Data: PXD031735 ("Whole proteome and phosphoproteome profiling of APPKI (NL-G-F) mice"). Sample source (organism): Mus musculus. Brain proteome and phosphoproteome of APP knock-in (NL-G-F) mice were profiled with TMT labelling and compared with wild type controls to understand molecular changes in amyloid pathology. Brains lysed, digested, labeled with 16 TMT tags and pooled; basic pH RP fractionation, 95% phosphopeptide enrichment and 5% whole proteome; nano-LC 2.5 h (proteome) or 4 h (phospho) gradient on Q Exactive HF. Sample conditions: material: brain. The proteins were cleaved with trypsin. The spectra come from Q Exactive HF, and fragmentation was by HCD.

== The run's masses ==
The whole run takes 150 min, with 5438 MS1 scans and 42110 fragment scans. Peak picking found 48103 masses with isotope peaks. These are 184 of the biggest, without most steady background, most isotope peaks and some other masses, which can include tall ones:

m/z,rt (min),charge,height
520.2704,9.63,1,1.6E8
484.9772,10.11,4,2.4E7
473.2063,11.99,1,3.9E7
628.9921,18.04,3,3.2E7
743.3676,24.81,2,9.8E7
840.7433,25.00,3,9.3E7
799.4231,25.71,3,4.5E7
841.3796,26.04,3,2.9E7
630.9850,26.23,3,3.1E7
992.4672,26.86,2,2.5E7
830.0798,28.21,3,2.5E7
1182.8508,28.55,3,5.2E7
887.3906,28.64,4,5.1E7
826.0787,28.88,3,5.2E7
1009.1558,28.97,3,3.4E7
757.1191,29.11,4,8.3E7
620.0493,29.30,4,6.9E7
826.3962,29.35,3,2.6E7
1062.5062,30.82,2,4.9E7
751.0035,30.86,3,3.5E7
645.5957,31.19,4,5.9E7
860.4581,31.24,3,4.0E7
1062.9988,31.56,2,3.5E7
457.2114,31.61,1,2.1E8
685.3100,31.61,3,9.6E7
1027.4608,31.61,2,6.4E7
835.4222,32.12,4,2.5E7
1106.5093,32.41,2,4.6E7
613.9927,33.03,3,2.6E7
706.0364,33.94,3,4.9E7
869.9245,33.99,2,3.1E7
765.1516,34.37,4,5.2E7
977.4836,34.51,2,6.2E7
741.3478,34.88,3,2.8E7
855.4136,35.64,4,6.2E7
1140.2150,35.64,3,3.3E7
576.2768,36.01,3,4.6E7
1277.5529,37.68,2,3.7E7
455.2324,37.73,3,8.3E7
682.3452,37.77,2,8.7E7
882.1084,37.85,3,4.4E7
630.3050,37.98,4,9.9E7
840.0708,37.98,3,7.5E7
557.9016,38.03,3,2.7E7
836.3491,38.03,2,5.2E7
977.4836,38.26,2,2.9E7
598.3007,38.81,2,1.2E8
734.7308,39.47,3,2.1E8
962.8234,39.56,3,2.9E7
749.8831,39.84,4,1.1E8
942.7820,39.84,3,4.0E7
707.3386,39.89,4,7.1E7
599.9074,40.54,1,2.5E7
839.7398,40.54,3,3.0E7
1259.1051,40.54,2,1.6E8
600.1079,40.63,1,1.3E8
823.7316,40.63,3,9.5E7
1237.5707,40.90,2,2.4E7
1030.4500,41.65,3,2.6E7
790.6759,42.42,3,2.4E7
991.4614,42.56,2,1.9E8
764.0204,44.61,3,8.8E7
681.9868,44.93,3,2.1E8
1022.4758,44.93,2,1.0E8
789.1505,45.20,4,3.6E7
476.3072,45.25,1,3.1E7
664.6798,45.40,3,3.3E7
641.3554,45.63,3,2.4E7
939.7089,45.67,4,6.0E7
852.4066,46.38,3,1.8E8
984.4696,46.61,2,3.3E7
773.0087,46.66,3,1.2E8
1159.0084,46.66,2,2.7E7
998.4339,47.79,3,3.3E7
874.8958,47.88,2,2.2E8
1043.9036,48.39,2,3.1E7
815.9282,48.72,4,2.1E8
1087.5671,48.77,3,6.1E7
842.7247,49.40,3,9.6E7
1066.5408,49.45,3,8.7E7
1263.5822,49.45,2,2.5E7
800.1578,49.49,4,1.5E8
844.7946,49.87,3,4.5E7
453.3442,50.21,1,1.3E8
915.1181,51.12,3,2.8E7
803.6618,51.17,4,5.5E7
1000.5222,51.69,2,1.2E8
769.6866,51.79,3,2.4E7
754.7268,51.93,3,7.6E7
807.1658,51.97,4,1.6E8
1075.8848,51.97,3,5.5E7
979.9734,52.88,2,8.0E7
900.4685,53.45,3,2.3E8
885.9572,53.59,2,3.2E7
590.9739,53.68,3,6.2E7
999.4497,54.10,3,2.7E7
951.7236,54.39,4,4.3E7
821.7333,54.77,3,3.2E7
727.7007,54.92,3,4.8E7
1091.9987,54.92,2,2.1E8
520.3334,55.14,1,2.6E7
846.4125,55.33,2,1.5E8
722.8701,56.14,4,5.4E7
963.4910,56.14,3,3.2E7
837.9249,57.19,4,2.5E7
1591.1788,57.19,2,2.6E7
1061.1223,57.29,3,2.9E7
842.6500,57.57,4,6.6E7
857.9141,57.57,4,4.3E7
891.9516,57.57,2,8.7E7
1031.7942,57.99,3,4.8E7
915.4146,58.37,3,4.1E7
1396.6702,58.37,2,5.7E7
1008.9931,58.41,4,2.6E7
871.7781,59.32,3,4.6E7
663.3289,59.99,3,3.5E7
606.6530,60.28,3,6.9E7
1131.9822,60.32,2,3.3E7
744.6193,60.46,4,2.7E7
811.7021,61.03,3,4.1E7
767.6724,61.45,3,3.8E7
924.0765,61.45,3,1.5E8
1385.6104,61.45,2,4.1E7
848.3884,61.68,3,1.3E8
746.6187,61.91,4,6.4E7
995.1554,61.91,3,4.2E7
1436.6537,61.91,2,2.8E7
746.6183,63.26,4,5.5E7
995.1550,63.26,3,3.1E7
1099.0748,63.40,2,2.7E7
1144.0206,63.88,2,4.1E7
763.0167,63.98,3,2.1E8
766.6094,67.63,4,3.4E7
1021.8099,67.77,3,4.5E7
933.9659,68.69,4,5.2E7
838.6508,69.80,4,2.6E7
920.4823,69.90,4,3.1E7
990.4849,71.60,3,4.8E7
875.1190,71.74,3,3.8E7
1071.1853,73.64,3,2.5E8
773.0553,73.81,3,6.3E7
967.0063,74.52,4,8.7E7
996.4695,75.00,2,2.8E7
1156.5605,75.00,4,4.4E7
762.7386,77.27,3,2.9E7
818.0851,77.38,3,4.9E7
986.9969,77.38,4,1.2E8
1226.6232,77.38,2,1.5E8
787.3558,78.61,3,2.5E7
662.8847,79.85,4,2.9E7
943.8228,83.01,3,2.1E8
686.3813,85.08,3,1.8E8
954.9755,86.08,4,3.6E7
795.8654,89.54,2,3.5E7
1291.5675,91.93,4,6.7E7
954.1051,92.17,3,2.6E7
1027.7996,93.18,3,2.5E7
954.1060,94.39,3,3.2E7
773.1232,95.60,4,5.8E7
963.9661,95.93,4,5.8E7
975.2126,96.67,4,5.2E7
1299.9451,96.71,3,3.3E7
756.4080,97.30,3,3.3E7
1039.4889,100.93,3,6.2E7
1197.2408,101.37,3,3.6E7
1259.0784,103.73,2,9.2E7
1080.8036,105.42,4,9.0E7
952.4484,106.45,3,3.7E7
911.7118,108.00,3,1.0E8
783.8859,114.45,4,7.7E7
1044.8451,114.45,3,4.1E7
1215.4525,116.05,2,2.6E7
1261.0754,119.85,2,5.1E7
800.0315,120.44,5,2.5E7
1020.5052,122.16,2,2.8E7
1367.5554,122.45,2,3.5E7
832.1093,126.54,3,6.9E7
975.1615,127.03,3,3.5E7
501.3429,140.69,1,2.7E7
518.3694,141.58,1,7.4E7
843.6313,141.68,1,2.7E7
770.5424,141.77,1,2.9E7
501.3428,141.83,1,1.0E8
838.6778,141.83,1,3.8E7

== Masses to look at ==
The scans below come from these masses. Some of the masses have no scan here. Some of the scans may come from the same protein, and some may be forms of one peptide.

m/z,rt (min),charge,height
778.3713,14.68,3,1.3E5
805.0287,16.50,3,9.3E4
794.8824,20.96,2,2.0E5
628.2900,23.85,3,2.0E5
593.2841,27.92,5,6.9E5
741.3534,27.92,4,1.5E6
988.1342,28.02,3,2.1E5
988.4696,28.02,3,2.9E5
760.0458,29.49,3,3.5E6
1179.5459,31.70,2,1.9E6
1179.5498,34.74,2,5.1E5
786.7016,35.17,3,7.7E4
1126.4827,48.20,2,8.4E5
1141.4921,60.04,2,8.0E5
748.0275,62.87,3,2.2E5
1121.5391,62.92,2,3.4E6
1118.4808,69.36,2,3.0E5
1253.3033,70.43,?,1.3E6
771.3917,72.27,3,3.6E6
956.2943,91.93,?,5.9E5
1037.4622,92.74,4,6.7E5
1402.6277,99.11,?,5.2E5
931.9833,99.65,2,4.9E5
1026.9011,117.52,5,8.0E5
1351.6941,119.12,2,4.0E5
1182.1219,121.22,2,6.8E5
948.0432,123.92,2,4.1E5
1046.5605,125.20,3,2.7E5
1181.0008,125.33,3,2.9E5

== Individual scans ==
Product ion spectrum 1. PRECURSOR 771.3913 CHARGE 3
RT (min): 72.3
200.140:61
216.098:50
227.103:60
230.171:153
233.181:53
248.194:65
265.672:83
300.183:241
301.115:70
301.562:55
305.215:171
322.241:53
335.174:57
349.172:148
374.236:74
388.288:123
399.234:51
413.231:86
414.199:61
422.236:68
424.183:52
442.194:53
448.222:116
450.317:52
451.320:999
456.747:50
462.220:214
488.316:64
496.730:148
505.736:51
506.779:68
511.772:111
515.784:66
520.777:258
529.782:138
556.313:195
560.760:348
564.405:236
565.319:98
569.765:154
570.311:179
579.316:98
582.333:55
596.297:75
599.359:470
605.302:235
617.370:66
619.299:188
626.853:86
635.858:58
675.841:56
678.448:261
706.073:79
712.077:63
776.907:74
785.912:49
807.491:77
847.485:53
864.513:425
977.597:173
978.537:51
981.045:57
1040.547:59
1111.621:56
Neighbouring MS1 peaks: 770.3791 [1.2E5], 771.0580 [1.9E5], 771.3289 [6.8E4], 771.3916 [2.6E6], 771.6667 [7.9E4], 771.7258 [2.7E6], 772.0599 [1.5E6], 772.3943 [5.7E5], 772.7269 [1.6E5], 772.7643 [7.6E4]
Matched peaks: 451.32: y1, 564.41: y2, 678.45: y3, 807.49: y4, 864.51: y5, 977.60: y6, 847.49: y5-NH3, 265.67: b2-H3PO4++, 349.17: b3-H3PO4++, 462.22: b5-H3PO4++, 505.74: b6-H3PO4++, 569.77: b7-H3PO4++, 619.30: b8-H3PO4++, 675.84: b9-H3PO4++, 301.12: int. GEN, 414.20: int. IGEN, 442.19: int. PESQ, 305.22: cleaved tag
Candidates, best first: {"(tmtpro)-S(ph)RS(ph)PESQVIGENIK(tmtpro)": 0.85, "(tmtpro)-S(ph)RSPES(ph)QVIGENIK(tmtpro)": 0.10}

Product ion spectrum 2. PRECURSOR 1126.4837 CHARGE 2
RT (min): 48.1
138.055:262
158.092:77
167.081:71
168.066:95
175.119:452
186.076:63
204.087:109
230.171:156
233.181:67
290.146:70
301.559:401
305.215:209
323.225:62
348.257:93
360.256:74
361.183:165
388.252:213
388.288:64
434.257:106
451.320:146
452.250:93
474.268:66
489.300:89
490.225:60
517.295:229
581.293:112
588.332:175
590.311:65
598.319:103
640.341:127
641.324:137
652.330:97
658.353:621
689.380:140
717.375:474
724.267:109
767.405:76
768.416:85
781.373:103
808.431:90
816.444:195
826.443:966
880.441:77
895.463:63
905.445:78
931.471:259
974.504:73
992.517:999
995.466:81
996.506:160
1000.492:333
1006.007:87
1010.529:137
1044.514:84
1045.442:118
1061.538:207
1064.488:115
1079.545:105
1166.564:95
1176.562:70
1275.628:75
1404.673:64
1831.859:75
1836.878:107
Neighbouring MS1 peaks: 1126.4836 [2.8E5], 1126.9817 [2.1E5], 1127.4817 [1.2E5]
Matched peaks: 175.12: y1, 361.18: y3, 474.27: y4, 658.35: y6, 826.44: y8, 452.25: b1, 581.29: b2, 652.33: b3, 781.37: b4, 880.44: b5, 995.47: b6, 158.09: y1-NH3, 640.34: y6-H2O, 641.32: y6-NH3, 808.43: y8-H2O, 895.46: y9-H3PO4, 992.52: y10-H3PO4, 517.30: b2-CH4SO, 588.33: b3-CH4SO, 717.38: b4-CH4SO, 816.44: b5-CH4SO, 931.47: b6-CH4SO, 1064.49: b7-H3PO4, 305.22: cleaved tag
Candidates, best first: {"(tmtpro)-M(ox)EAEVDS(ph)PS(ph)PAPSLGER": 0.99}

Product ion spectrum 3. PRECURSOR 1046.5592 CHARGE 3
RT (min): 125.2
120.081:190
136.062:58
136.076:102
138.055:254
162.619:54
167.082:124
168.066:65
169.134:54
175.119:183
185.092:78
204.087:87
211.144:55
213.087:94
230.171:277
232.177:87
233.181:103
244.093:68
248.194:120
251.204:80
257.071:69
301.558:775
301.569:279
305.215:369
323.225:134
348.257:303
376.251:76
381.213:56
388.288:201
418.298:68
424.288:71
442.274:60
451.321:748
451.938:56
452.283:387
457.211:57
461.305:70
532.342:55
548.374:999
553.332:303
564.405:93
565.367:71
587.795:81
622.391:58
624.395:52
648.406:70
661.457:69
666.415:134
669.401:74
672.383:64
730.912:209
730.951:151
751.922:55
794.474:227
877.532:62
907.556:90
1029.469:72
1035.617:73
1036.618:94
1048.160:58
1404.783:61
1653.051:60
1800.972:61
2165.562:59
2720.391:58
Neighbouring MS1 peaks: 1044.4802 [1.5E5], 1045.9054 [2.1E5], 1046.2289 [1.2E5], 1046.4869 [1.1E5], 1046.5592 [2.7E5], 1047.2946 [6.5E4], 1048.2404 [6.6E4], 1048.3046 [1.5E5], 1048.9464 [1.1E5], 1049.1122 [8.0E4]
Matched peaks: 451.32: y1, 548.37: y2, 661.46: y3, 877.53: y5, 452.28: b1, 553.33: b2, 666.42: b3, 794.47: b4, 907.56: b5, 1035.62: b6, 648.41: b3-H2O, 424.29: a1, 120.08: imm. F, 305.22: cleaved tag, 1036.62: b6 iso1
Candidates, best first: {"(tmtpro)-FTIQLQLS(ph)QK(tmtpro)S(ph)SESELPK(tmtpro) with an M+2 precursor": 0.35, "(tmtpro)-FTIQLQLS(ph)QK(tmtpro)SS(ph)ESELPK(tmtpro) with an M+2 precursor": 0.30, "(tmtpro)-FTIQLQLSQK(tmtpro)S(ph)S(ph)ESELPK(tmtpro) with an M+2 precursor": 0.25}

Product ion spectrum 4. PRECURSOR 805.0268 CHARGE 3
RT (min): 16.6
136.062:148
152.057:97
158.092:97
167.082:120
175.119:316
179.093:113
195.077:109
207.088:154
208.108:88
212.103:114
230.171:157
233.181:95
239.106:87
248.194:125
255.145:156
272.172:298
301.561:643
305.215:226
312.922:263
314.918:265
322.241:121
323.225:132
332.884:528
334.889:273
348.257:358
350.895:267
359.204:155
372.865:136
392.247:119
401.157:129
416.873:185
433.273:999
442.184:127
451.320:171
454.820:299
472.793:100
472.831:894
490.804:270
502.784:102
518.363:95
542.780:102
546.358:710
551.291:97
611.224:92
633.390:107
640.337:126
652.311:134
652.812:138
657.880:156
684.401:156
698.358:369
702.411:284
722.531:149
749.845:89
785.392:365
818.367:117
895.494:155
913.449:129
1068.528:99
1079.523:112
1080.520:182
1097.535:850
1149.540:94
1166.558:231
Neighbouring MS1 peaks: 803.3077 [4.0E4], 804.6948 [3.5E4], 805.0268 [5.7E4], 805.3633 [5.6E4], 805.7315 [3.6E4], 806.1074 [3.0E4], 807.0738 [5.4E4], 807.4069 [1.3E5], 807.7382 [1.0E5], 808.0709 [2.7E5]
Matched peaks: 175.12: y1, 272.17: y2, 359.20: y3, 698.36: y6, 785.39: y7, 913.45: y8, 1097.54: y10, 433.27: b1, 546.36: b2, 633.39: b3, 158.09: y1-NH3, 255.15: y2-NH3, 1079.52: y10-H2O, 1166.56: y11-H3PO4, 652.31: y12-H3PO4++, 702.41: b4-H3PO4, 518.36: a2, 305.22: cleaved tag, 652.81: y12-H3PO4++ iso1, 1080.52: y10-H2O iso1
Candidates, best first: {"(tmtpro)-QLSS(ph)PNHS(ph)PSQSPNQSPR with an M+1 precursor": 0.95}

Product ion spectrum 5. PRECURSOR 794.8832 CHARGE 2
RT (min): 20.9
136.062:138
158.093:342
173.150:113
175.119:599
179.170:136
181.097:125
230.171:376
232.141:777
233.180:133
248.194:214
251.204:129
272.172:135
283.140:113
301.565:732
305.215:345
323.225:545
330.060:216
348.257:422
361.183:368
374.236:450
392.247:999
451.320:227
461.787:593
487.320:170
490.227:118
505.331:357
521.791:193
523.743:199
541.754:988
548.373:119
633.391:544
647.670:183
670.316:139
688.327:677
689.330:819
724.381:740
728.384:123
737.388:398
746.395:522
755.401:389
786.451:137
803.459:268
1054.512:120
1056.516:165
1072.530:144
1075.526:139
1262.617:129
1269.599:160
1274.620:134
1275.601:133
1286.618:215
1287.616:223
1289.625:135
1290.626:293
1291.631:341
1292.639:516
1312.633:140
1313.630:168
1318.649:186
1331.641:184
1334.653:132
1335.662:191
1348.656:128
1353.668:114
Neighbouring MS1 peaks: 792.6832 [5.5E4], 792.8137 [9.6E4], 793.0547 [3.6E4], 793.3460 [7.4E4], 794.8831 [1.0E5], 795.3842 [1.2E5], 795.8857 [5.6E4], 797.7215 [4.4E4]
Matched peaks: 175.12: y1, 232.14: y2, 361.18: y3, 490.23: y4, 688.33: y6, 392.25: b1, 505.33: b2, 633.39: b3, 158.09: y1-NH3, 670.32: y6-H2O, 487.32: b2-H2O, 803.46: b5-H3PO4, 305.22: cleaved tag
Candidates, best first: {"(tmtpro)-SIQTS(ph)PTEEGR": 0.85, "(tmtpro)-SIQT(ph)SPTEEGR": 0.10}

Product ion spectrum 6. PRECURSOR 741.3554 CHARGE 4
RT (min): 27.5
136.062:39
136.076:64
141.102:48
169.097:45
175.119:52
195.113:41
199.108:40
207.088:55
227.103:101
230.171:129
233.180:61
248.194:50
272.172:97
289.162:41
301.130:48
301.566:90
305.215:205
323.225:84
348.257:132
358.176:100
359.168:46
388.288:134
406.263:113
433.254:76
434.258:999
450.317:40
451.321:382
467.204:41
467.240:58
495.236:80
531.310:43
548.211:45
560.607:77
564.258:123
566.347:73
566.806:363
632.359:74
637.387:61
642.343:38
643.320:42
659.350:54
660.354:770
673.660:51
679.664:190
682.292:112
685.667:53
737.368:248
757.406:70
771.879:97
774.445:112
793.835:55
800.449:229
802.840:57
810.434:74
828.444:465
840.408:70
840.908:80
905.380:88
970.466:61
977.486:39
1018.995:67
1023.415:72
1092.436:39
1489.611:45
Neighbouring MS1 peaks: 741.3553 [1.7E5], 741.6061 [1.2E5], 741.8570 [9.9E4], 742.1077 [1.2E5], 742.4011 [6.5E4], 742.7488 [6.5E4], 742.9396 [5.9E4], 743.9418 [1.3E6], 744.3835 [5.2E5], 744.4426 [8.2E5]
Matched peaks: 451.32: y1, 566.35: y2, 637.39: y3, 774.45: y4, 566.81: y7++, 737.37: y10++, 434.26: b1, 531.31: b2, 660.35: b3, 757.41: b4, 828.44: b5, 771.88: y11-H3PO4++, 840.41: y12-H3PO4++, 970.47: y14-H3PO4++, 1019.00: y15-H3PO4++, 642.34: b3-H2O, 810.43: b5-H2O, 406.26: a1, 632.36: a3, 800.45: a5, 141.10: int. PA-CO, 169.10: int. PA, 195.11: int. PP, 199.11: int. PE-CO, 227.10: int. PE, 301.13: int. YH, 358.18: int. PPY, 359.17: int. DSR, 495.24: int. PPYH, 136.08: imm. Y, 305.22: cleaved tag, 840.91: y12-H3PO4++ iso1
Candidates, best first: {"(tmtpro)-EPEPAPPYHS(ph)PEDSRDHADK(tmtpro)": 0.99}

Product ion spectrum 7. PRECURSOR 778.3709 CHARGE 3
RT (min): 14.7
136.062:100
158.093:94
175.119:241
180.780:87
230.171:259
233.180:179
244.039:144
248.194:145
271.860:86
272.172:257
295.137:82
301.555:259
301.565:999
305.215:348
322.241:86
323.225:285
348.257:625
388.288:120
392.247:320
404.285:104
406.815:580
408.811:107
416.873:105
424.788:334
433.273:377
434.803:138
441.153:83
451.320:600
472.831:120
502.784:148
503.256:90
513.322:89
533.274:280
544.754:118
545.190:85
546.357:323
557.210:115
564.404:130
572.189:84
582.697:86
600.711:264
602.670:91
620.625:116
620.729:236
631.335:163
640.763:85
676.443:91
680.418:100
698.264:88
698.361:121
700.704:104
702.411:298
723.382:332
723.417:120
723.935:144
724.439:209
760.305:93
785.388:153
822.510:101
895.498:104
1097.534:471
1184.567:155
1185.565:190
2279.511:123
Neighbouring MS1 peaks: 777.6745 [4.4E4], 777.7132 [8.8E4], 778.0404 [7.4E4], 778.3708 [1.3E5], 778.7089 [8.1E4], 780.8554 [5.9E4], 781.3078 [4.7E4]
Matched peaks: 175.12: y1, 272.17: y2, 698.36: y6, 785.39: y7, 1097.53: y10, 1184.57: y11, 433.27: b1, 546.36: b2, 158.09: y1-NH3, 702.41: b4-H3PO4, 305.22: cleaved tag, 1185.57: y11 iso1
Candidates, best first: {"(tmtpro)-QLSS(ph)PNHSPSQSPNQSPR with an M+1 precursor": 0.55, "(tmtpro)-QLS(ph)SPNHSPSQSPNQSPR with an M+1 precursor": 0.30, "(tmtpro)-QLS(ph)SPN(deam)HSPSQSPNQSPR": 0.05}

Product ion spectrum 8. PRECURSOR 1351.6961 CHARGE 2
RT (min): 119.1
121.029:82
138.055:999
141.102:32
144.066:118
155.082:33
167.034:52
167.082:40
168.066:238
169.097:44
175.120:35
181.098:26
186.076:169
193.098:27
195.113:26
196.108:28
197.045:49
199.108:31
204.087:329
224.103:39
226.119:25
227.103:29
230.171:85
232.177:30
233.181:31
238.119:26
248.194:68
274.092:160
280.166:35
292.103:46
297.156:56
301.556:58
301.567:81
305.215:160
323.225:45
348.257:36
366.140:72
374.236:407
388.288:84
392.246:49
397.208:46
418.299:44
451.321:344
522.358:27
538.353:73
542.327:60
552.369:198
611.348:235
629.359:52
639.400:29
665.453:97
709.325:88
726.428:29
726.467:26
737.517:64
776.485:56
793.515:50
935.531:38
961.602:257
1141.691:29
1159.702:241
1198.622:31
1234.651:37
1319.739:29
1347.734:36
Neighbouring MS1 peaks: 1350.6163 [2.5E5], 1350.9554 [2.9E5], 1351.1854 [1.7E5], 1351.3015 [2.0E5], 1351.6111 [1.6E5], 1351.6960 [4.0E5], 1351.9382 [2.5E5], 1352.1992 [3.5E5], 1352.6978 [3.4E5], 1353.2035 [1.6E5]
Matched peaks: 451.32: y1, 552.37: y2, 665.45: y3, 793.52: y4, 961.60: y6, 1159.70: y8, 776.49: y4-NH3, 1141.69: y8-H2O, 542.33: b3-H3PO4, 709.33: b4-H3PO4, 297.16: int. PAQ, 305.22: cleaved tag
Candidates, best first: {"(tmtpro)-S(ph)PAS(ph)PLNNQGIPTPAQLTK(tmtpro)": 0.65, "(tmtpro)-S(ph)PASPLNNQGIPT(ph)PAQLTK(tmtpro)": 0.20}

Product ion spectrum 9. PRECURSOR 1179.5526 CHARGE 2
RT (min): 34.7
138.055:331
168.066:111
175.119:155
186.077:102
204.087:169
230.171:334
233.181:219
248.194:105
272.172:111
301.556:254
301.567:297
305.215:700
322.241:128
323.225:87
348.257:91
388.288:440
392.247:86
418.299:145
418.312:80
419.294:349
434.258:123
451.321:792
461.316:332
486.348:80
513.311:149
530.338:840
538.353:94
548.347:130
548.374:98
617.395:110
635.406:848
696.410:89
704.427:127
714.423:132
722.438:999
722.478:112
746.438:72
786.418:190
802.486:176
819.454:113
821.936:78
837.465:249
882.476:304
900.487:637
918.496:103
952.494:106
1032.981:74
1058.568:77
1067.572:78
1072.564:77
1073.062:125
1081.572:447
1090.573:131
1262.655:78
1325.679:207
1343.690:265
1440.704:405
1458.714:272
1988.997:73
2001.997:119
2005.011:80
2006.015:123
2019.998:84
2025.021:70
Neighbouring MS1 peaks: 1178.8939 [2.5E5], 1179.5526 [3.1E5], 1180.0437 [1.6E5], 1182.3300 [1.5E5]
Matched peaks: 451.32: y1, 538.35: y2, 635.41: y3, 722.44: y4, 837.47: y5, 952.49: y6, 461.32: b1, 548.35: b2, 617.40: y3-H2O, 704.43: y4-H2O, 819.45: y5-H2O, 1262.66: y9-H3PO4, 530.34: b2-H2O, 714.42: b4-H3PO4, 900.49: b6-H3PO4, 305.22: cleaved tag
Candidates, best first: {"(tmtpro)-RSPS(ph)ADQS(ph)LDDSPSK(tmtpro)": 0.35, "(tmtpro)-RS(ph)PSADQS(ph)LDDSPSK(tmtpro)": 0.25, "(tmtpro)-RSPS(ph)ADQSLDDS(ph)PSK(tmtpro)": 0.20, "(tmtpro)-RS(ph)PSADQSLDDS(ph)PSK(tmtpro)": 0.15}

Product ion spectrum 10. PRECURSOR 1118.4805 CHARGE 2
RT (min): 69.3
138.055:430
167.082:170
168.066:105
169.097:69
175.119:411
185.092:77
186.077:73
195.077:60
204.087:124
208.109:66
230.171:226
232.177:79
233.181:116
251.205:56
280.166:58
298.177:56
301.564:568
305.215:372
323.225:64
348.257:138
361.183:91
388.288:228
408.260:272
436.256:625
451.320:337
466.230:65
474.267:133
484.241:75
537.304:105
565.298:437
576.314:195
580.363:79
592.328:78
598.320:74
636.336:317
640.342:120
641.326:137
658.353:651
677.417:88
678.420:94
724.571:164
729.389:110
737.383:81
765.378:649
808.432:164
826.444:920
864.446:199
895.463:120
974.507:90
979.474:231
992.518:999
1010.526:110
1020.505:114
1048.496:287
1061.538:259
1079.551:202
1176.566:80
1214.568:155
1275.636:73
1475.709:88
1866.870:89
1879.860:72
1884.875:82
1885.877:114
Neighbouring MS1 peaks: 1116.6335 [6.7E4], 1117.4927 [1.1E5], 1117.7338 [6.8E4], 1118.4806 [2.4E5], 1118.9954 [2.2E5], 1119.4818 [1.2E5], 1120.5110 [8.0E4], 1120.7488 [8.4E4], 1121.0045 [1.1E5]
Compared with scan 2, this peptide measures about 16.01 Da lighter. Recurring here: that scan's y1, y3, y4, y6 and y8. Moved by the same mass: that scan's b2 to 565.30, b3 to 636.34, b4 to 765.38, b5 to 864.45, b6 to 979.47.
Matched peaks: 175.12: y1, 361.18: y3, 474.27: y4, 658.35: y6, 729.39: y7, 826.44: y8, 436.26: b1, 565.30: b2, 636.34: b3, 765.38: b4, 864.45: b5, 979.47: b6, 640.34: y6-H2O, 641.33: y6-NH3, 808.43: y8-H2O, 895.46: y9-H3PO4, 992.52: y10-H3PO4, 1048.50: b7-H3PO4, 408.26: a1, 537.30: a2, 737.38: a4, 167.08: int. PS-H2O, 169.10: int. PA, 185.09: int. PS, 280.17: int. PSL-H2O, 298.18: int. PSL, 484.24: int. PSLGE, 305.22: cleaved tag
Candidates, best first: {"(tmtpro)-MEAEVDS(ph)PS(ph)PAPSLGER": 0.99}

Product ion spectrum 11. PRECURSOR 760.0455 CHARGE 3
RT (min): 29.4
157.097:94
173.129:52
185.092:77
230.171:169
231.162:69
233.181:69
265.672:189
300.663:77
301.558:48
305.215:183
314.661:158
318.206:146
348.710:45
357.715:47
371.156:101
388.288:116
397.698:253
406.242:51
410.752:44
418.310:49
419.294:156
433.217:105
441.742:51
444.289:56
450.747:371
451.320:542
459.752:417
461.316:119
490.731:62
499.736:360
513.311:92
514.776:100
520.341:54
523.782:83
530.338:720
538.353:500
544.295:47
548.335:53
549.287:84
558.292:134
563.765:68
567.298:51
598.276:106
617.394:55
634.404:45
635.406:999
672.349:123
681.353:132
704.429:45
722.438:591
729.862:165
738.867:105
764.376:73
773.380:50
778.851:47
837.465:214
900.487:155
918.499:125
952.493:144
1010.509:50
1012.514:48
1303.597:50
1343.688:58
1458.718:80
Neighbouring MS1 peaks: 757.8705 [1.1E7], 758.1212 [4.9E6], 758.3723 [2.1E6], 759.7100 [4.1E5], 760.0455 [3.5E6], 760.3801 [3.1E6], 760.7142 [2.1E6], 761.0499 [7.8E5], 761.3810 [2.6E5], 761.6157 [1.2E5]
Matched peaks: 451.32: y1, 538.35: y2, 635.41: y3, 318.21: y3++, 722.44: y4, 837.47: y5, 952.49: y6, 461.32: b1, 231.16: b1++, 314.66: b2++, 499.74: b6++, 563.77: b7++, 778.85: b11++, 520.34: y2-H2O, 617.39: y3-H2O, 704.43: y4-H2O, 530.34: b2-H3PO4, 265.67: b2-H3PO4++, 357.72: b4-H3PO4++, 397.70: b4-H2O++, 433.22: b5-H2O++, 900.49: b6-H3PO4, 450.75: b6-H3PO4++, 490.73: b6-H2O++, 514.78: b7-H3PO4++, 558.29: b8-H3PO4++, 598.28: b8-H2O++, 1343.69: b10-H3PO4, 672.35: b10-H3PO4++, 1458.72: b11-H3PO4, 729.86: b11-H3PO4++, 773.38: b12-H3PO4++, 157.10: int. PS-CO, 185.09: int. PS, 371.16: int. PSAD, 305.22: cleaved tag
Candidates, best first: {"(tmtpro)-RS(ph)PSADQSLDDSPSK(tmtpro)": 0.99}

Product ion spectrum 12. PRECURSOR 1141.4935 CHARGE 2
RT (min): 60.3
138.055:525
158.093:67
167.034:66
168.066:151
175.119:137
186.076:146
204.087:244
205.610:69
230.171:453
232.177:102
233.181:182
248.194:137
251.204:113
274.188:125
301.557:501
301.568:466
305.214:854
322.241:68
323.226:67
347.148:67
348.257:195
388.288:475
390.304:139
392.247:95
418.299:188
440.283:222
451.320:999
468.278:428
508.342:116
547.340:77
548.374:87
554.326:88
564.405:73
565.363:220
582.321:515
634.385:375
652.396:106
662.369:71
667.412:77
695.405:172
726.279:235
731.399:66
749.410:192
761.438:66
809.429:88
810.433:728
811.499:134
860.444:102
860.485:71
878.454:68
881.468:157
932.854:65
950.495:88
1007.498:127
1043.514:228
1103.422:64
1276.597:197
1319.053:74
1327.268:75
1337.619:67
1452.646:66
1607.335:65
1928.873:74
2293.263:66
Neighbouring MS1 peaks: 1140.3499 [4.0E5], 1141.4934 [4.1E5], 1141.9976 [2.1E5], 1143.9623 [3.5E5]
Matched peaks: 451.32: y1, 565.36: y2, 468.28: b1, 582.32: b2, 695.41: b3, 810.43: b4, 881.47: b5, 634.39: y3-H3PO4, 749.41: y4-H3PO4, 878.45: y5-H3PO4, 1007.50: y6-H3PO4, 950.50: b6-H3PO4, 1337.62: b9-H3PO4, 1452.65: b10-H3PO4, 440.28: a1, 554.33: a2, 667.41: a3, 305.21: cleaved tag
Candidates, best first: {"(tmtpro)-YNLDAS(ph)EEEDS(ph)NK(tmtpro)": 0.99}

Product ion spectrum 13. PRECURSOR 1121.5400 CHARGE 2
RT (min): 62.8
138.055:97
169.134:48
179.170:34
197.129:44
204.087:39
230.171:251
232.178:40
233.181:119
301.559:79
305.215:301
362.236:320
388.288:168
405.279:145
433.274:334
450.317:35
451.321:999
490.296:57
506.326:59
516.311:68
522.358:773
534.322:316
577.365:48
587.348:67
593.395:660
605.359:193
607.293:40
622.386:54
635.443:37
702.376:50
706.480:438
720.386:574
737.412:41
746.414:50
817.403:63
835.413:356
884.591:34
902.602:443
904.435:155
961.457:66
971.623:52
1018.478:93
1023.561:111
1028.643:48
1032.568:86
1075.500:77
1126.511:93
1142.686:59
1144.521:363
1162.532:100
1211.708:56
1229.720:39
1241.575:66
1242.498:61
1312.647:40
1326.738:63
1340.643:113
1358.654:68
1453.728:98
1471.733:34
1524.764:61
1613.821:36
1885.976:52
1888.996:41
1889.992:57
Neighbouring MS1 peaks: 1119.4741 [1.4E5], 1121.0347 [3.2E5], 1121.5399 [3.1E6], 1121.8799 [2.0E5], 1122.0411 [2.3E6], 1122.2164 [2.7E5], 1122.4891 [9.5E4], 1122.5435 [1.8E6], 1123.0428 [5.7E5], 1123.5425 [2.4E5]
Matched peaks: 451.32: y1, 522.36: y2, 593.40: y3, 706.48: y4, 902.60: y6, 362.24: b1, 433.27: b2, 534.32: b3, 605.36: b4, 720.39: b5, 835.41: b6, 971.62: y7-H3PO4, 1028.64: y8-H3PO4, 1142.69: y10-H3PO4, 516.31: b3-H2O, 587.35: b4-H2O, 702.38: b5-H2O, 817.40: b6-H2O, 904.44: b7-H3PO4, 961.46: b8-H3PO4, 1018.48: b9-H3PO4, 1075.50: b10-H3PO4, 1242.50: b11-H3PO4, 405.28: a2, 506.33: a3, 577.37: a4, 169.13: int. PV-CO, 197.13: int. PV, 305.22: cleaved tag
Candidates, best first: {"(tmtpro)-GATADDS(ph)GGGS(ph)PVLAAK(tmtpro)": 0.99}

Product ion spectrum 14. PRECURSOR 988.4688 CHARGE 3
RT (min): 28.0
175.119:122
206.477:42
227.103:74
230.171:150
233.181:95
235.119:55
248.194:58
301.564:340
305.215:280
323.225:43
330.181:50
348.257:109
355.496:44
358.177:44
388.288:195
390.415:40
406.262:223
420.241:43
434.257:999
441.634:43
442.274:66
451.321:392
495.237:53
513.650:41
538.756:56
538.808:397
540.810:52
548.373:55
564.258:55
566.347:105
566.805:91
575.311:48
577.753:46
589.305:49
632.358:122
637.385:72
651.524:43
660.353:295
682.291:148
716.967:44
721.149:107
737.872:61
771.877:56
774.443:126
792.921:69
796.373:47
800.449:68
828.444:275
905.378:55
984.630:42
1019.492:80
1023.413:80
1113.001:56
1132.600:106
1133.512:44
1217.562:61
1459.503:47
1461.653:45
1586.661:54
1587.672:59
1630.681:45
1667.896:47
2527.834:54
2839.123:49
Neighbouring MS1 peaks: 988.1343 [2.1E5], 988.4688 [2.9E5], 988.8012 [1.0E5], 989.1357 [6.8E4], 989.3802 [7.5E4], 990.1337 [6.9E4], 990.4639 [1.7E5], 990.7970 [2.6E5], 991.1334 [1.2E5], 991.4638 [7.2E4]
Matched peaks: 451.32: y1, 566.35: y2, 637.39: y3, 774.44: y4, 1132.60: y7, 566.81: y7++, 434.26: b1, 660.35: b3, 828.44: b5, 771.88: y11-H3PO4++, 406.26: a1, 632.36: a3, 800.45: a5, 227.10: int. PE, 358.18: int. PPY, 495.24: int. PPYH, 305.22: cleaved tag
Candidates, best first: {"(tmtpro)-EPEPAPPYHS(ph)PEDSRDHADK(tmtpro) with an M+1 precursor": 0.85, "something unlisted": 0.15}

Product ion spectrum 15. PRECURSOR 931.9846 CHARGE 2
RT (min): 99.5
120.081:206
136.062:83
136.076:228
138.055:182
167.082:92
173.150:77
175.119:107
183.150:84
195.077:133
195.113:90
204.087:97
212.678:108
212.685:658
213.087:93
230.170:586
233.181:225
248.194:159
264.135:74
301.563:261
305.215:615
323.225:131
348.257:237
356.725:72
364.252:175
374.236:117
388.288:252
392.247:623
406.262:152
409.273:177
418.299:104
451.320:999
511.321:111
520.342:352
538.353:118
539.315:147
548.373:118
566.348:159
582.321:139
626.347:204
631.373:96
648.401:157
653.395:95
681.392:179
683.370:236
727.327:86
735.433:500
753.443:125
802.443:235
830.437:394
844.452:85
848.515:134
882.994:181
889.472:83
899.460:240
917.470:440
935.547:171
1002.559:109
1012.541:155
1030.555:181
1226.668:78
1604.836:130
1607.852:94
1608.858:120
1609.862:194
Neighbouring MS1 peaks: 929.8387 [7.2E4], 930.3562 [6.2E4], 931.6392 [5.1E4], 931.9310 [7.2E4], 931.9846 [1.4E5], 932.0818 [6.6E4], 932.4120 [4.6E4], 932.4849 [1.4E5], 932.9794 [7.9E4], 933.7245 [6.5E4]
Matched peaks: 451.32: y1, 392.25: b1, 539.32: b2, 626.35: b3, 683.37: b4, 830.44: b5, 917.47: b6, 1030.56: b7, 520.34: y2-H3PO4, 648.40: y3-H3PO4, 735.43: y4-H3PO4, 848.52: y5-H3PO4, 935.55: y6-H3PO4, 1226.67: y9-H3PO4, 899.46: b6-H2O, 1012.54: b7-H2O, 364.25: a1, 511.32: a2, 802.44: a5, 889.47: a6, 1002.56: a7, 882.99: precursor-H3PO4++, 120.08: imm. F, 305.22: cleaved tag
Candidates, best first: {"(tmtpro)-SFSGFSISQS(ph)K(tmtpro)": 0.85, "(tmtpro)-SFSGFSIS(ph)QSK(tmtpro)": 0.10}

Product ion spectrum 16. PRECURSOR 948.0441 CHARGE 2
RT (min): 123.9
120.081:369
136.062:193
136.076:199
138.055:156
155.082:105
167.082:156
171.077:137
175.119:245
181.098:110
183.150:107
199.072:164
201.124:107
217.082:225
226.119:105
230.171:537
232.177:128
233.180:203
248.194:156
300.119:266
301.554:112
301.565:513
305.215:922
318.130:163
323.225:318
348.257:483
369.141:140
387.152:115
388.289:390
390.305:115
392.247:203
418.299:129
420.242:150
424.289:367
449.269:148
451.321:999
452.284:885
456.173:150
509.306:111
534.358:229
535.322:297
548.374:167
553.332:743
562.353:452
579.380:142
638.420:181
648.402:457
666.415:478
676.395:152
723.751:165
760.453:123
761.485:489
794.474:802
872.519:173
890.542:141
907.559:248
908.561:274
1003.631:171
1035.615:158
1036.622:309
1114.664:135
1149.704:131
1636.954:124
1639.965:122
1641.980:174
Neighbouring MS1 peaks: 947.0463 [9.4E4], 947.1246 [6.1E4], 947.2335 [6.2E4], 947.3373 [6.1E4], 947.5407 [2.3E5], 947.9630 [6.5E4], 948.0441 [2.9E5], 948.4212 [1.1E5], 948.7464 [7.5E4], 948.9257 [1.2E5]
Matched peaks: 451.32: y1, 579.38: y2, 452.28: b1, 553.33: b2, 666.42: b3, 794.47: b4, 907.56: b5, 1035.62: b6, 562.35: y2-NH3, 761.49: y4-H3PO4, 535.32: b2-H2O, 648.40: b3-H2O, 424.29: a1, 638.42: a3, 120.08: imm. F, 305.22: cleaved tag, 908.56: b5 iso1, 1036.62: b6 iso1
Candidates, best first: {"(tmtpro)-FTIQLQLS(ph)QK(tmtpro) with an M+1 precursor": 0.99}

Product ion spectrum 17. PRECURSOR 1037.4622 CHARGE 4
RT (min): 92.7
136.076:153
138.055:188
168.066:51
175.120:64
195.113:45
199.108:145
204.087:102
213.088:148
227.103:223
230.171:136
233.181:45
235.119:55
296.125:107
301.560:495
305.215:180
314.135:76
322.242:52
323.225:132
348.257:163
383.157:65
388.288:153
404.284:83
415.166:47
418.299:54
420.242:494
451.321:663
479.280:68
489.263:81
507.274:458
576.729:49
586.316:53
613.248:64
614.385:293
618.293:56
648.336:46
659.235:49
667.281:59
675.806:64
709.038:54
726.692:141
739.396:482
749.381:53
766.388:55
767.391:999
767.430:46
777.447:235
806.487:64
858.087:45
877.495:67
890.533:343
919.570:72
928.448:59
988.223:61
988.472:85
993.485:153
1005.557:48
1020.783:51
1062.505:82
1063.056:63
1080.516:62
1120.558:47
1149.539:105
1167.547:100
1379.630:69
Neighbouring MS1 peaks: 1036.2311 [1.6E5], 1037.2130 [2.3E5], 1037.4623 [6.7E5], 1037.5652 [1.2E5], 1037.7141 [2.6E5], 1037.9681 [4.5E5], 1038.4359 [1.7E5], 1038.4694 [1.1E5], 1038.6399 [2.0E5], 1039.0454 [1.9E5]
Matched peaks: 451.32: y1, 614.39: y2, 777.45: y3, 890.53: y4, 1005.56: y5, 420.24: b1, 507.27: b2, 767.39: b4, 993.49: b6, 1080.52: b7, 1167.55: b8, 1379.63: b10, 489.26: b2-H2O, 586.32: b3-H2O, 749.38: b4-H2O, 1062.51: b7-H2O, 1149.54: b8-H2O, 479.28: a2, 739.40: a4, 199.11: int. PE-CO, 213.09: int. PD, 227.10: int. PE, 296.13: int. PES-H2O, 314.14: int. PES, 415.17: int. PDMA, 613.25: int. PESSPD, 659.24: int. PDMAED, 136.08: imm. Y, 305.22: cleaved tag
Candidates, best first: {"(tmtpro)-DSPYPESSPDMAEDLS(ph)PSRRS(ph)ENEDIYYK(tmtpro) with an M+1 precursor": 0.35, "(tmtpro)-DSPYPESSPDMAEDLS(ph)PS(ph)RRSENEDIYYK(tmtpro) with an M+1 precursor": 0.35, "(tmtpro)-DSPYPESSPDMAEDLSPS(ph)RRS(ph)ENEDIYYK(tmtpro) with an M+1 precursor": 0.15, "something unlisted": 0.15}

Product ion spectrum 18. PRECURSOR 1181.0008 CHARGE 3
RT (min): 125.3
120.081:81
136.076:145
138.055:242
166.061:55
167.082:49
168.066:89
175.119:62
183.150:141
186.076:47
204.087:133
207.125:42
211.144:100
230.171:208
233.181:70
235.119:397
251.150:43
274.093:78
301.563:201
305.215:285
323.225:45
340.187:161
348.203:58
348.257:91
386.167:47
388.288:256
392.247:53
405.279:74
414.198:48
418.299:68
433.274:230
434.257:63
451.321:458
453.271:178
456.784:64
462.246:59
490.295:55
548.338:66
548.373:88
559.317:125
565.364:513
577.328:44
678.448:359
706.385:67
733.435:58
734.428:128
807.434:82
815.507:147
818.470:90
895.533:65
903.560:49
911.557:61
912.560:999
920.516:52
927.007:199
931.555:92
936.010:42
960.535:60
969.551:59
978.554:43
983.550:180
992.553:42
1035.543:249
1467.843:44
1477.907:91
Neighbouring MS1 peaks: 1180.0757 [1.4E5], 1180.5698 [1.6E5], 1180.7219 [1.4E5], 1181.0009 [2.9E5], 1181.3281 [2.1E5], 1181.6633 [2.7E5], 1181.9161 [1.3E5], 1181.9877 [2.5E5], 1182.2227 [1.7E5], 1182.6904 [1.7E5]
Matched peaks: 451.32: y1, 565.36: y2, 678.45: y3, 815.51: y4, 912.56: y5, 456.78: y5++, 1477.91: y10, 433.27: b1, 490.30: b2, 548.34: y2-NH3, 895.53: y5-NH3, 559.32: b3-H3PO4, 706.39: b4-H3PO4, 807.43: b5-H3PO4, 920.52: b6-H3PO4, 1035.54: b7-H3PO4, 1467.84: b8-H3PO4, 734.43: b8-H3PO4++, 927.01: b12-H3PO4++, 983.55: b13-H3PO4++, 405.28: a1, 183.15: int. IP-CO, 207.13: int. PH-CO, 211.14: int. IP, 235.12: int. PH, 251.15: int. HI, 340.19: int. PIE, 348.20: int. IPH, 386.17: int. PSSN, 453.27: int. IPIE, 462.25: int. PHIN, 120.08: imm. F, 305.22: cleaved tag
Candidates, best first: {"(tmtpro)-QGS(ph)FTIDK(tmtpro)PSSNIPIELIPHINK(tmtpro)": 0.55, "(tmtpro)-QGSFT(ph)IDK(tmtpro)PSSNIPIELIPHINK(tmtpro)": 0.40}

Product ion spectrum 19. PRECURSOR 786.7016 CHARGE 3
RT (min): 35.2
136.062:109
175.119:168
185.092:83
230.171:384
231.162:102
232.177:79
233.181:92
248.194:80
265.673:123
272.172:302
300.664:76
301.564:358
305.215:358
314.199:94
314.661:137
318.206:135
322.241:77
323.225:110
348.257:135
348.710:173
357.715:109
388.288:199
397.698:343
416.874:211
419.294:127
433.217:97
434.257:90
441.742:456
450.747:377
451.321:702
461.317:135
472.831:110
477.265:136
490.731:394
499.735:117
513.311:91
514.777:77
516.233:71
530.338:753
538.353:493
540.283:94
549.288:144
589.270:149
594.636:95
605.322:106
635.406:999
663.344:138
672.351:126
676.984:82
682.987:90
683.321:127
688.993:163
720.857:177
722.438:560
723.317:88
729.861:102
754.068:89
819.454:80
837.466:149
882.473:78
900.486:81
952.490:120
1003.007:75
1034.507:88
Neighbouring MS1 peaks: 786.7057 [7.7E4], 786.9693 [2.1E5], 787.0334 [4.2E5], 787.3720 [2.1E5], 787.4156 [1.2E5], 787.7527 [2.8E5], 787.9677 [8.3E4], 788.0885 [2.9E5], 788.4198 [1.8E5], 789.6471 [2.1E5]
Compared with scan 11, the neutral mass is about 79.97 Da heavier. Recurring here: that scan's b6++, y1, y2, y3, y3++, y4, y5 and y6.
Matched peaks: 451.32: y1, 538.35: y2, 635.41: y3, 318.21: y3++, 722.44: y4, 837.47: y5, 952.49: y6, 461.32: b1, 231.16: b1++, 314.66: b2++, 499.74: b6++, 819.45: y5-H2O, 530.34: b2-H3PO4, 265.67: b2-H3PO4++, 314.20: b3-H3PO4++, 357.72: b4-H3PO4++, 397.70: b4-H2O++, 433.22: b5-H2O++, 900.49: b6-H3PO4, 450.75: b6-H3PO4++, 490.73: b6-H2O++, 514.78: b7-H3PO4++, 185.09: int. PS, 305.22: cleaved tag
Candidates, best first: {"(tmtpro)-RS(ph)PSADQS(ph)LDDSPSK(tmtpro)": 0.95}

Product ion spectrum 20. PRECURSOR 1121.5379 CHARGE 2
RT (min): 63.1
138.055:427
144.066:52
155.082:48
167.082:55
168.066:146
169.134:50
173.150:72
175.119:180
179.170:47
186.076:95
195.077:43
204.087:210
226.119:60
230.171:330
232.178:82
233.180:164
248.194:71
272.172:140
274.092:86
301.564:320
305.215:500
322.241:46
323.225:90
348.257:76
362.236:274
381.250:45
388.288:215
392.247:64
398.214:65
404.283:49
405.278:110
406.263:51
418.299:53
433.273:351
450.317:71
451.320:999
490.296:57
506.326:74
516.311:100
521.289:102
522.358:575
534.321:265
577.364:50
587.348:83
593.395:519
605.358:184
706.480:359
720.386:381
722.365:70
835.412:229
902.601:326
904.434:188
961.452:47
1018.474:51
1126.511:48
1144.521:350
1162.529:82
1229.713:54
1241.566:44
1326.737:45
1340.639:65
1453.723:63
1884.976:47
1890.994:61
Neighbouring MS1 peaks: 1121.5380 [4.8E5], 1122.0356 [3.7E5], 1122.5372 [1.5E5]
Same precursor as scan 13 and at about the same time. Shared peaks include that scan's b4, b5, b6, y1, y2, y3, y4 and y6.
Matched peaks: 451.32: y1, 522.36: y2, 593.40: y3, 706.48: y4, 902.60: y6, 362.24: b1, 433.27: b2, 534.32: b3, 605.36: b4, 720.39: b5, 835.41: b6, 516.31: b3-H2O, 587.35: b4-H2O, 904.43: b7-H3PO4, 961.45: b8-H3PO4, 1018.47: b9-H3PO4, 405.28: a2, 506.33: a3, 577.36: a4, 381.25: int. PVLA, 305.22: cleaved tag
Candidates, best first: {"(tmtpro)-GATADDS(ph)GGGS(ph)PVLAAK(tmtpro)": 0.99}

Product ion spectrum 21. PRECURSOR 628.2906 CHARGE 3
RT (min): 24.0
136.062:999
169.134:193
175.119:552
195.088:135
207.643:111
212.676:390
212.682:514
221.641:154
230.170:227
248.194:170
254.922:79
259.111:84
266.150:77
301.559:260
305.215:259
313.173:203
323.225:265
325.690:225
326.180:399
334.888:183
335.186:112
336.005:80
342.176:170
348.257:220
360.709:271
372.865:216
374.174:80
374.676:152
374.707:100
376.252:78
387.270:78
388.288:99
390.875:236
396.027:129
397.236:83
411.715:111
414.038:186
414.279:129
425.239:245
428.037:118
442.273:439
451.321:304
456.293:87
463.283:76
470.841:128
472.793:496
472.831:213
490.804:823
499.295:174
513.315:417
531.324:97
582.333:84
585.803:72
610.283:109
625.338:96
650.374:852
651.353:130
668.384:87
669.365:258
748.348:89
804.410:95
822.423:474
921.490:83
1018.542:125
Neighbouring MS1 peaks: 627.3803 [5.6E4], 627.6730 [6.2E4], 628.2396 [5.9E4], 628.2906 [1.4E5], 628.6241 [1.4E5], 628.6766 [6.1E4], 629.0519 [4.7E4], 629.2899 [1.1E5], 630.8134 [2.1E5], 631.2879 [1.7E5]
Matched peaks: 175.12: y1, 387.27: y3, 748.35: y6, 374.68: y6++, 442.27: b1, 221.64: b1++, 499.30: b2, 456.29: y4-H3PO4, 513.32: y5-H3PO4, 650.37: y6-H3PO4, 325.69: y6-H3PO4++, 822.42: y8-H3PO4, 411.72: y8-H3PO4++, 921.49: y9-H3PO4, 1018.54: y10-H3PO4, 582.33: b3-H2O, 669.37: b4-H3PO4, 335.19: b4-H3PO4++, 414.28: a1, 305.22: cleaved tag
Candidates, best first: {"(tmtpro)-HGTS(ph)PVGDHGS(ph)LVR": 0.75, "(tmtpro)-HGT(ph)SPVGDHGS(ph)LVR": 0.25}

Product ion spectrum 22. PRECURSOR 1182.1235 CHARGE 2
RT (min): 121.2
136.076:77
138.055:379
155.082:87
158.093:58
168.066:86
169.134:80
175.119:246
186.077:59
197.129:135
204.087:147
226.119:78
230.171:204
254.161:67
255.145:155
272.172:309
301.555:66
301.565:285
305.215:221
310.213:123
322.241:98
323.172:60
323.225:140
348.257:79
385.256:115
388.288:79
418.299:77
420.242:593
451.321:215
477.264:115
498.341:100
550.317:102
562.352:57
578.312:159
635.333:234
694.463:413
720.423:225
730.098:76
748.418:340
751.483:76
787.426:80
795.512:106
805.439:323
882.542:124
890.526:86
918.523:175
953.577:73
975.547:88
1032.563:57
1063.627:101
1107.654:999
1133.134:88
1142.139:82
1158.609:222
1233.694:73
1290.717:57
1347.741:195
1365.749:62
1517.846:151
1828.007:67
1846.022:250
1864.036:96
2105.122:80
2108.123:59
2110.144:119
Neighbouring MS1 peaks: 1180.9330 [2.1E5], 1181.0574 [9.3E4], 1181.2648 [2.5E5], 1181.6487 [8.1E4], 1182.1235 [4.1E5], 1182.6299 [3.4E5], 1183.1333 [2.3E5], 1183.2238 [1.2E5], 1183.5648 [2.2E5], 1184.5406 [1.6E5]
Matched peaks: 175.12: y1, 272.17: y2, 385.26: y3, 498.34: y4, 694.46: y6, 795.51: y7, 882.54: y8, 953.58: y9, 1107.65: y11, 420.24: b1, 477.26: b2, 578.31: b3, 635.33: b4, 748.42: b5, 805.44: b6, 918.52: b7, 975.55: b8, 1032.56: b9, 158.09: y1-NH3, 254.16: y2-H2O, 255.15: y2-NH3, 1233.69: y13-H3PO4, 1290.72: y14-H3PO4, 1347.74: y15-H3PO4, 1517.85: y17-H3PO4, 1846.02: y21-H3PO4, 787.43: b6-H2O, 1158.61: b11-H3PO4, 550.32: a3, 720.42: a5, 890.53: a7, 1133.13: precursor-H3PO4++, 155.08: int. PG, 169.13: int. PV-CO, 197.13: int. PV, 226.12: int. PGA, 310.21: int. PVL, 305.22: cleaved tag
Candidates, best first: {"(tmtpro)-DGTGLGLGGGS(ph)PGASTPVLLPR": 0.99}

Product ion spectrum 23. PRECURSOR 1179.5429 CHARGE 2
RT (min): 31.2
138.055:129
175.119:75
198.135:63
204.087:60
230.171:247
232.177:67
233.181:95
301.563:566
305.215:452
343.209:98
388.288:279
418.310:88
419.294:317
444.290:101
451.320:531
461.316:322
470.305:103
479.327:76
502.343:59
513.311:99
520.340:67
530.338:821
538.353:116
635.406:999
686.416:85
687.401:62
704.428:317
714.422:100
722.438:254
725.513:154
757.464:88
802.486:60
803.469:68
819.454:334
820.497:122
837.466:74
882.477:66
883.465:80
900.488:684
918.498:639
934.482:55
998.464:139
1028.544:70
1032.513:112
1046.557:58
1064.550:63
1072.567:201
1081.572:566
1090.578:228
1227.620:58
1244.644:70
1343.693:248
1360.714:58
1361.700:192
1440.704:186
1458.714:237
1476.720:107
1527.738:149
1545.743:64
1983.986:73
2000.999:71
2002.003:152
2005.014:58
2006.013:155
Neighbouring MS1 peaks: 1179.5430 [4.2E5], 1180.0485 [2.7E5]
The same neutral mass as scan 19, in a different charge state, but 4 min earlier. A modification may sit on another residue here, which would move the fragments between the two sites. Recurring here: scan 19's b1, y1, y2 and y3.
Matched peaks: 451.32: y1, 538.35: y2, 635.41: y3, 461.32: b1, 803.47: b5, 918.50: b6, 1046.56: b7, 520.34: y2-H2O, 704.43: y4-H3PO4, 819.45: y5-H3PO4, 934.48: y6-H3PO4, 530.34: b2-H2O, 714.42: b4-H2O, 900.49: b6-H2O, 1028.54: b7-H2O, 1343.69: b10-H3PO4, 1458.71: b11-H3PO4, 305.22: cleaved tag
Candidates, best first: {"(tmtpro)-RSPSADQS(ph)LDDS(ph)PSK(tmtpro)": 0.70, "(tmtpro)-RS(ph)PSADQSLDDS(ph)PSK(tmtpro)": 0.20, "something unlisted": 0.10}

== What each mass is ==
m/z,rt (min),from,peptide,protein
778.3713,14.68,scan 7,(tmtpro)-QLSS(ph)PNHSPSQSPNQSPR with an M+1 precursor (modification uncertain),Fmn2
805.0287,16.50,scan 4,(tmtpro)-QLSS(ph)PNHS(ph)PSQSPNQSPR with an M+1 precursor,Fmn2
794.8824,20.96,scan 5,(tmtpro)-SIQTS(ph)PTEEGR (site uncertain),Fmn2
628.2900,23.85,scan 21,(tmtpro)-HGTS(ph)PVGDHGS(ph)LVR (site uncertain),Kcnq2 (or a close relative)
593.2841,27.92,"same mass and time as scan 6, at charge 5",(tmtpro)-EPEPAPPYHS(ph)PEDSRDHADK(tmtpro),Kcnq2 (or a close relative)
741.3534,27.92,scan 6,(tmtpro)-EPEPAPPYHS(ph)PEDSRDHADK(tmtpro),Kcnq2 (or a close relative)
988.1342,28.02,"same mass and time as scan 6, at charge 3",(tmtpro)-EPEPAPPYHS(ph)PEDSRDHADK(tmtpro),Kcnq2 (or a close relative)
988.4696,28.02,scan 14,(tmtpro)-EPEPAPPYHS(ph)PEDSRDHADK(tmtpro) with an M+1 precursor,Kcnq2 (or a close relative)
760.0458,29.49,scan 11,(tmtpro)-RS(ph)PSADQSLDDSPSK(tmtpro),Kcnq2 (or a close relative)
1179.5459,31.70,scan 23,(tmtpro)-RSPSADQS(ph)LDDS(ph)PSK(tmtpro) (site uncertain),Kcnq2 (or a close relative)
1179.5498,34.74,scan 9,(tmtpro)-RSPS(ph)ADQS(ph)LDDSPSK(tmtpro) (site uncertain),Kcnq2 (or a close relative)
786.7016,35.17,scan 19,(tmtpro)-RS(ph)PSADQS(ph)LDDSPSK(tmtpro),Kcnq2 (or a close relative)
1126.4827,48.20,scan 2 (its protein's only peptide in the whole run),(tmtpro)-M(ox)EAEVDS(ph)PS(ph)PAPSLGER,Chd3 (rests on one peptide)
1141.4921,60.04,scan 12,(tmtpro)-YNLDAS(ph)EEEDS(ph)NK(tmtpro),Zranb2
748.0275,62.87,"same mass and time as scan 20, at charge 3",(tmtpro)-GATADDS(ph)GGGS(ph)PVLAAK(tmtpro),Fmn2
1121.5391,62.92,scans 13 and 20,(tmtpro)-GATADDS(ph)GGGS(ph)PVLAAK(tmtpro),Fmn2
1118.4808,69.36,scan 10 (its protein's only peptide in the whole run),(tmtpro)-MEAEVDS(ph)PS(ph)PAPSLGER,Chd3 (rests on one peptide)
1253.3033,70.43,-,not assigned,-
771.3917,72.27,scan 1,(tmtpro)-S(ph)RS(ph)PESQVIGENIK(tmtpro) (site uncertain),Zranb2
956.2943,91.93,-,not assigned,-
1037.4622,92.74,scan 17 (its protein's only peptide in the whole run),(tmtpro)-DSPYPESSPDMAEDLS(ph)PSRRS(ph)ENEDIYYK(tmtpro) with an M+1 precursor (site uncertain),Adgrl2 (rests on one peptide)
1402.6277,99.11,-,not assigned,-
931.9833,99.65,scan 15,(tmtpro)-SFSGFSISQS(ph)K(tmtpro) (site uncertain),Kcnq2 (or a close relative)
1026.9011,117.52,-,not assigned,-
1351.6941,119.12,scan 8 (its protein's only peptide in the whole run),(tmtpro)-S(ph)PAS(ph)PLNNQGIPTPAQLTK(tmtpro) (site uncertain),Kctd1 (rests on one peptide)
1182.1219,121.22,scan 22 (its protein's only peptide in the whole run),(tmtpro)-DGTGLGLGGGS(ph)PGASTPVLLPR,Fhip1b (rests on one peptide)
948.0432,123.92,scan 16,(tmtpro)-FTIQLQLS(ph)QK(tmtpro) with an M+1 precursor,Cep170
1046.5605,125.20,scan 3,(tmtpro)-FTIQLQLS(ph)QK(tmtpro)S(ph)SESELPK(tmtpro) with an M+2 precursor (site uncertain),Cep170
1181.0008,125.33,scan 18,(tmtpro)-QGS(ph)FTIDK(tmtpro)PSSNIPIELIPHINK(tmtpro) (site uncertain),Cep170

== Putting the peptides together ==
- Scans 1 and 12: 2 peptides of Zinc finger Ran-binding domain-containing protein 2 (Zranb2, D3Z4U0). These scans cover residues 183-195 and 305-318 of its 320 residues.
- Scans 3, 16 and 18: 3 peptides of Centrosomal protein of 170 kDa (Cep170, Q6A065). These scans cover residues 115-132 and 827-849 of its 1588 residues.
- Scans 4, 5, 7, 13 and 20: 3 peptides of Formin-2 (Fmn2, Q9JL04). These scans cover residues 402-419, 483-499 and 720-730 of its 1578 residues.
- Scans 6, 9, 11, 14, 15, 19, 21 and 23: 4 peptides of Isoform 12 of Potassium voltage-gated channel subfamily KQT member 2 (Kcnq2, Q9Z351-12). These scans cover residues 465-479, 664-683, 726-739 and 799-809 of its 870 residues. Each could also come from a close relative.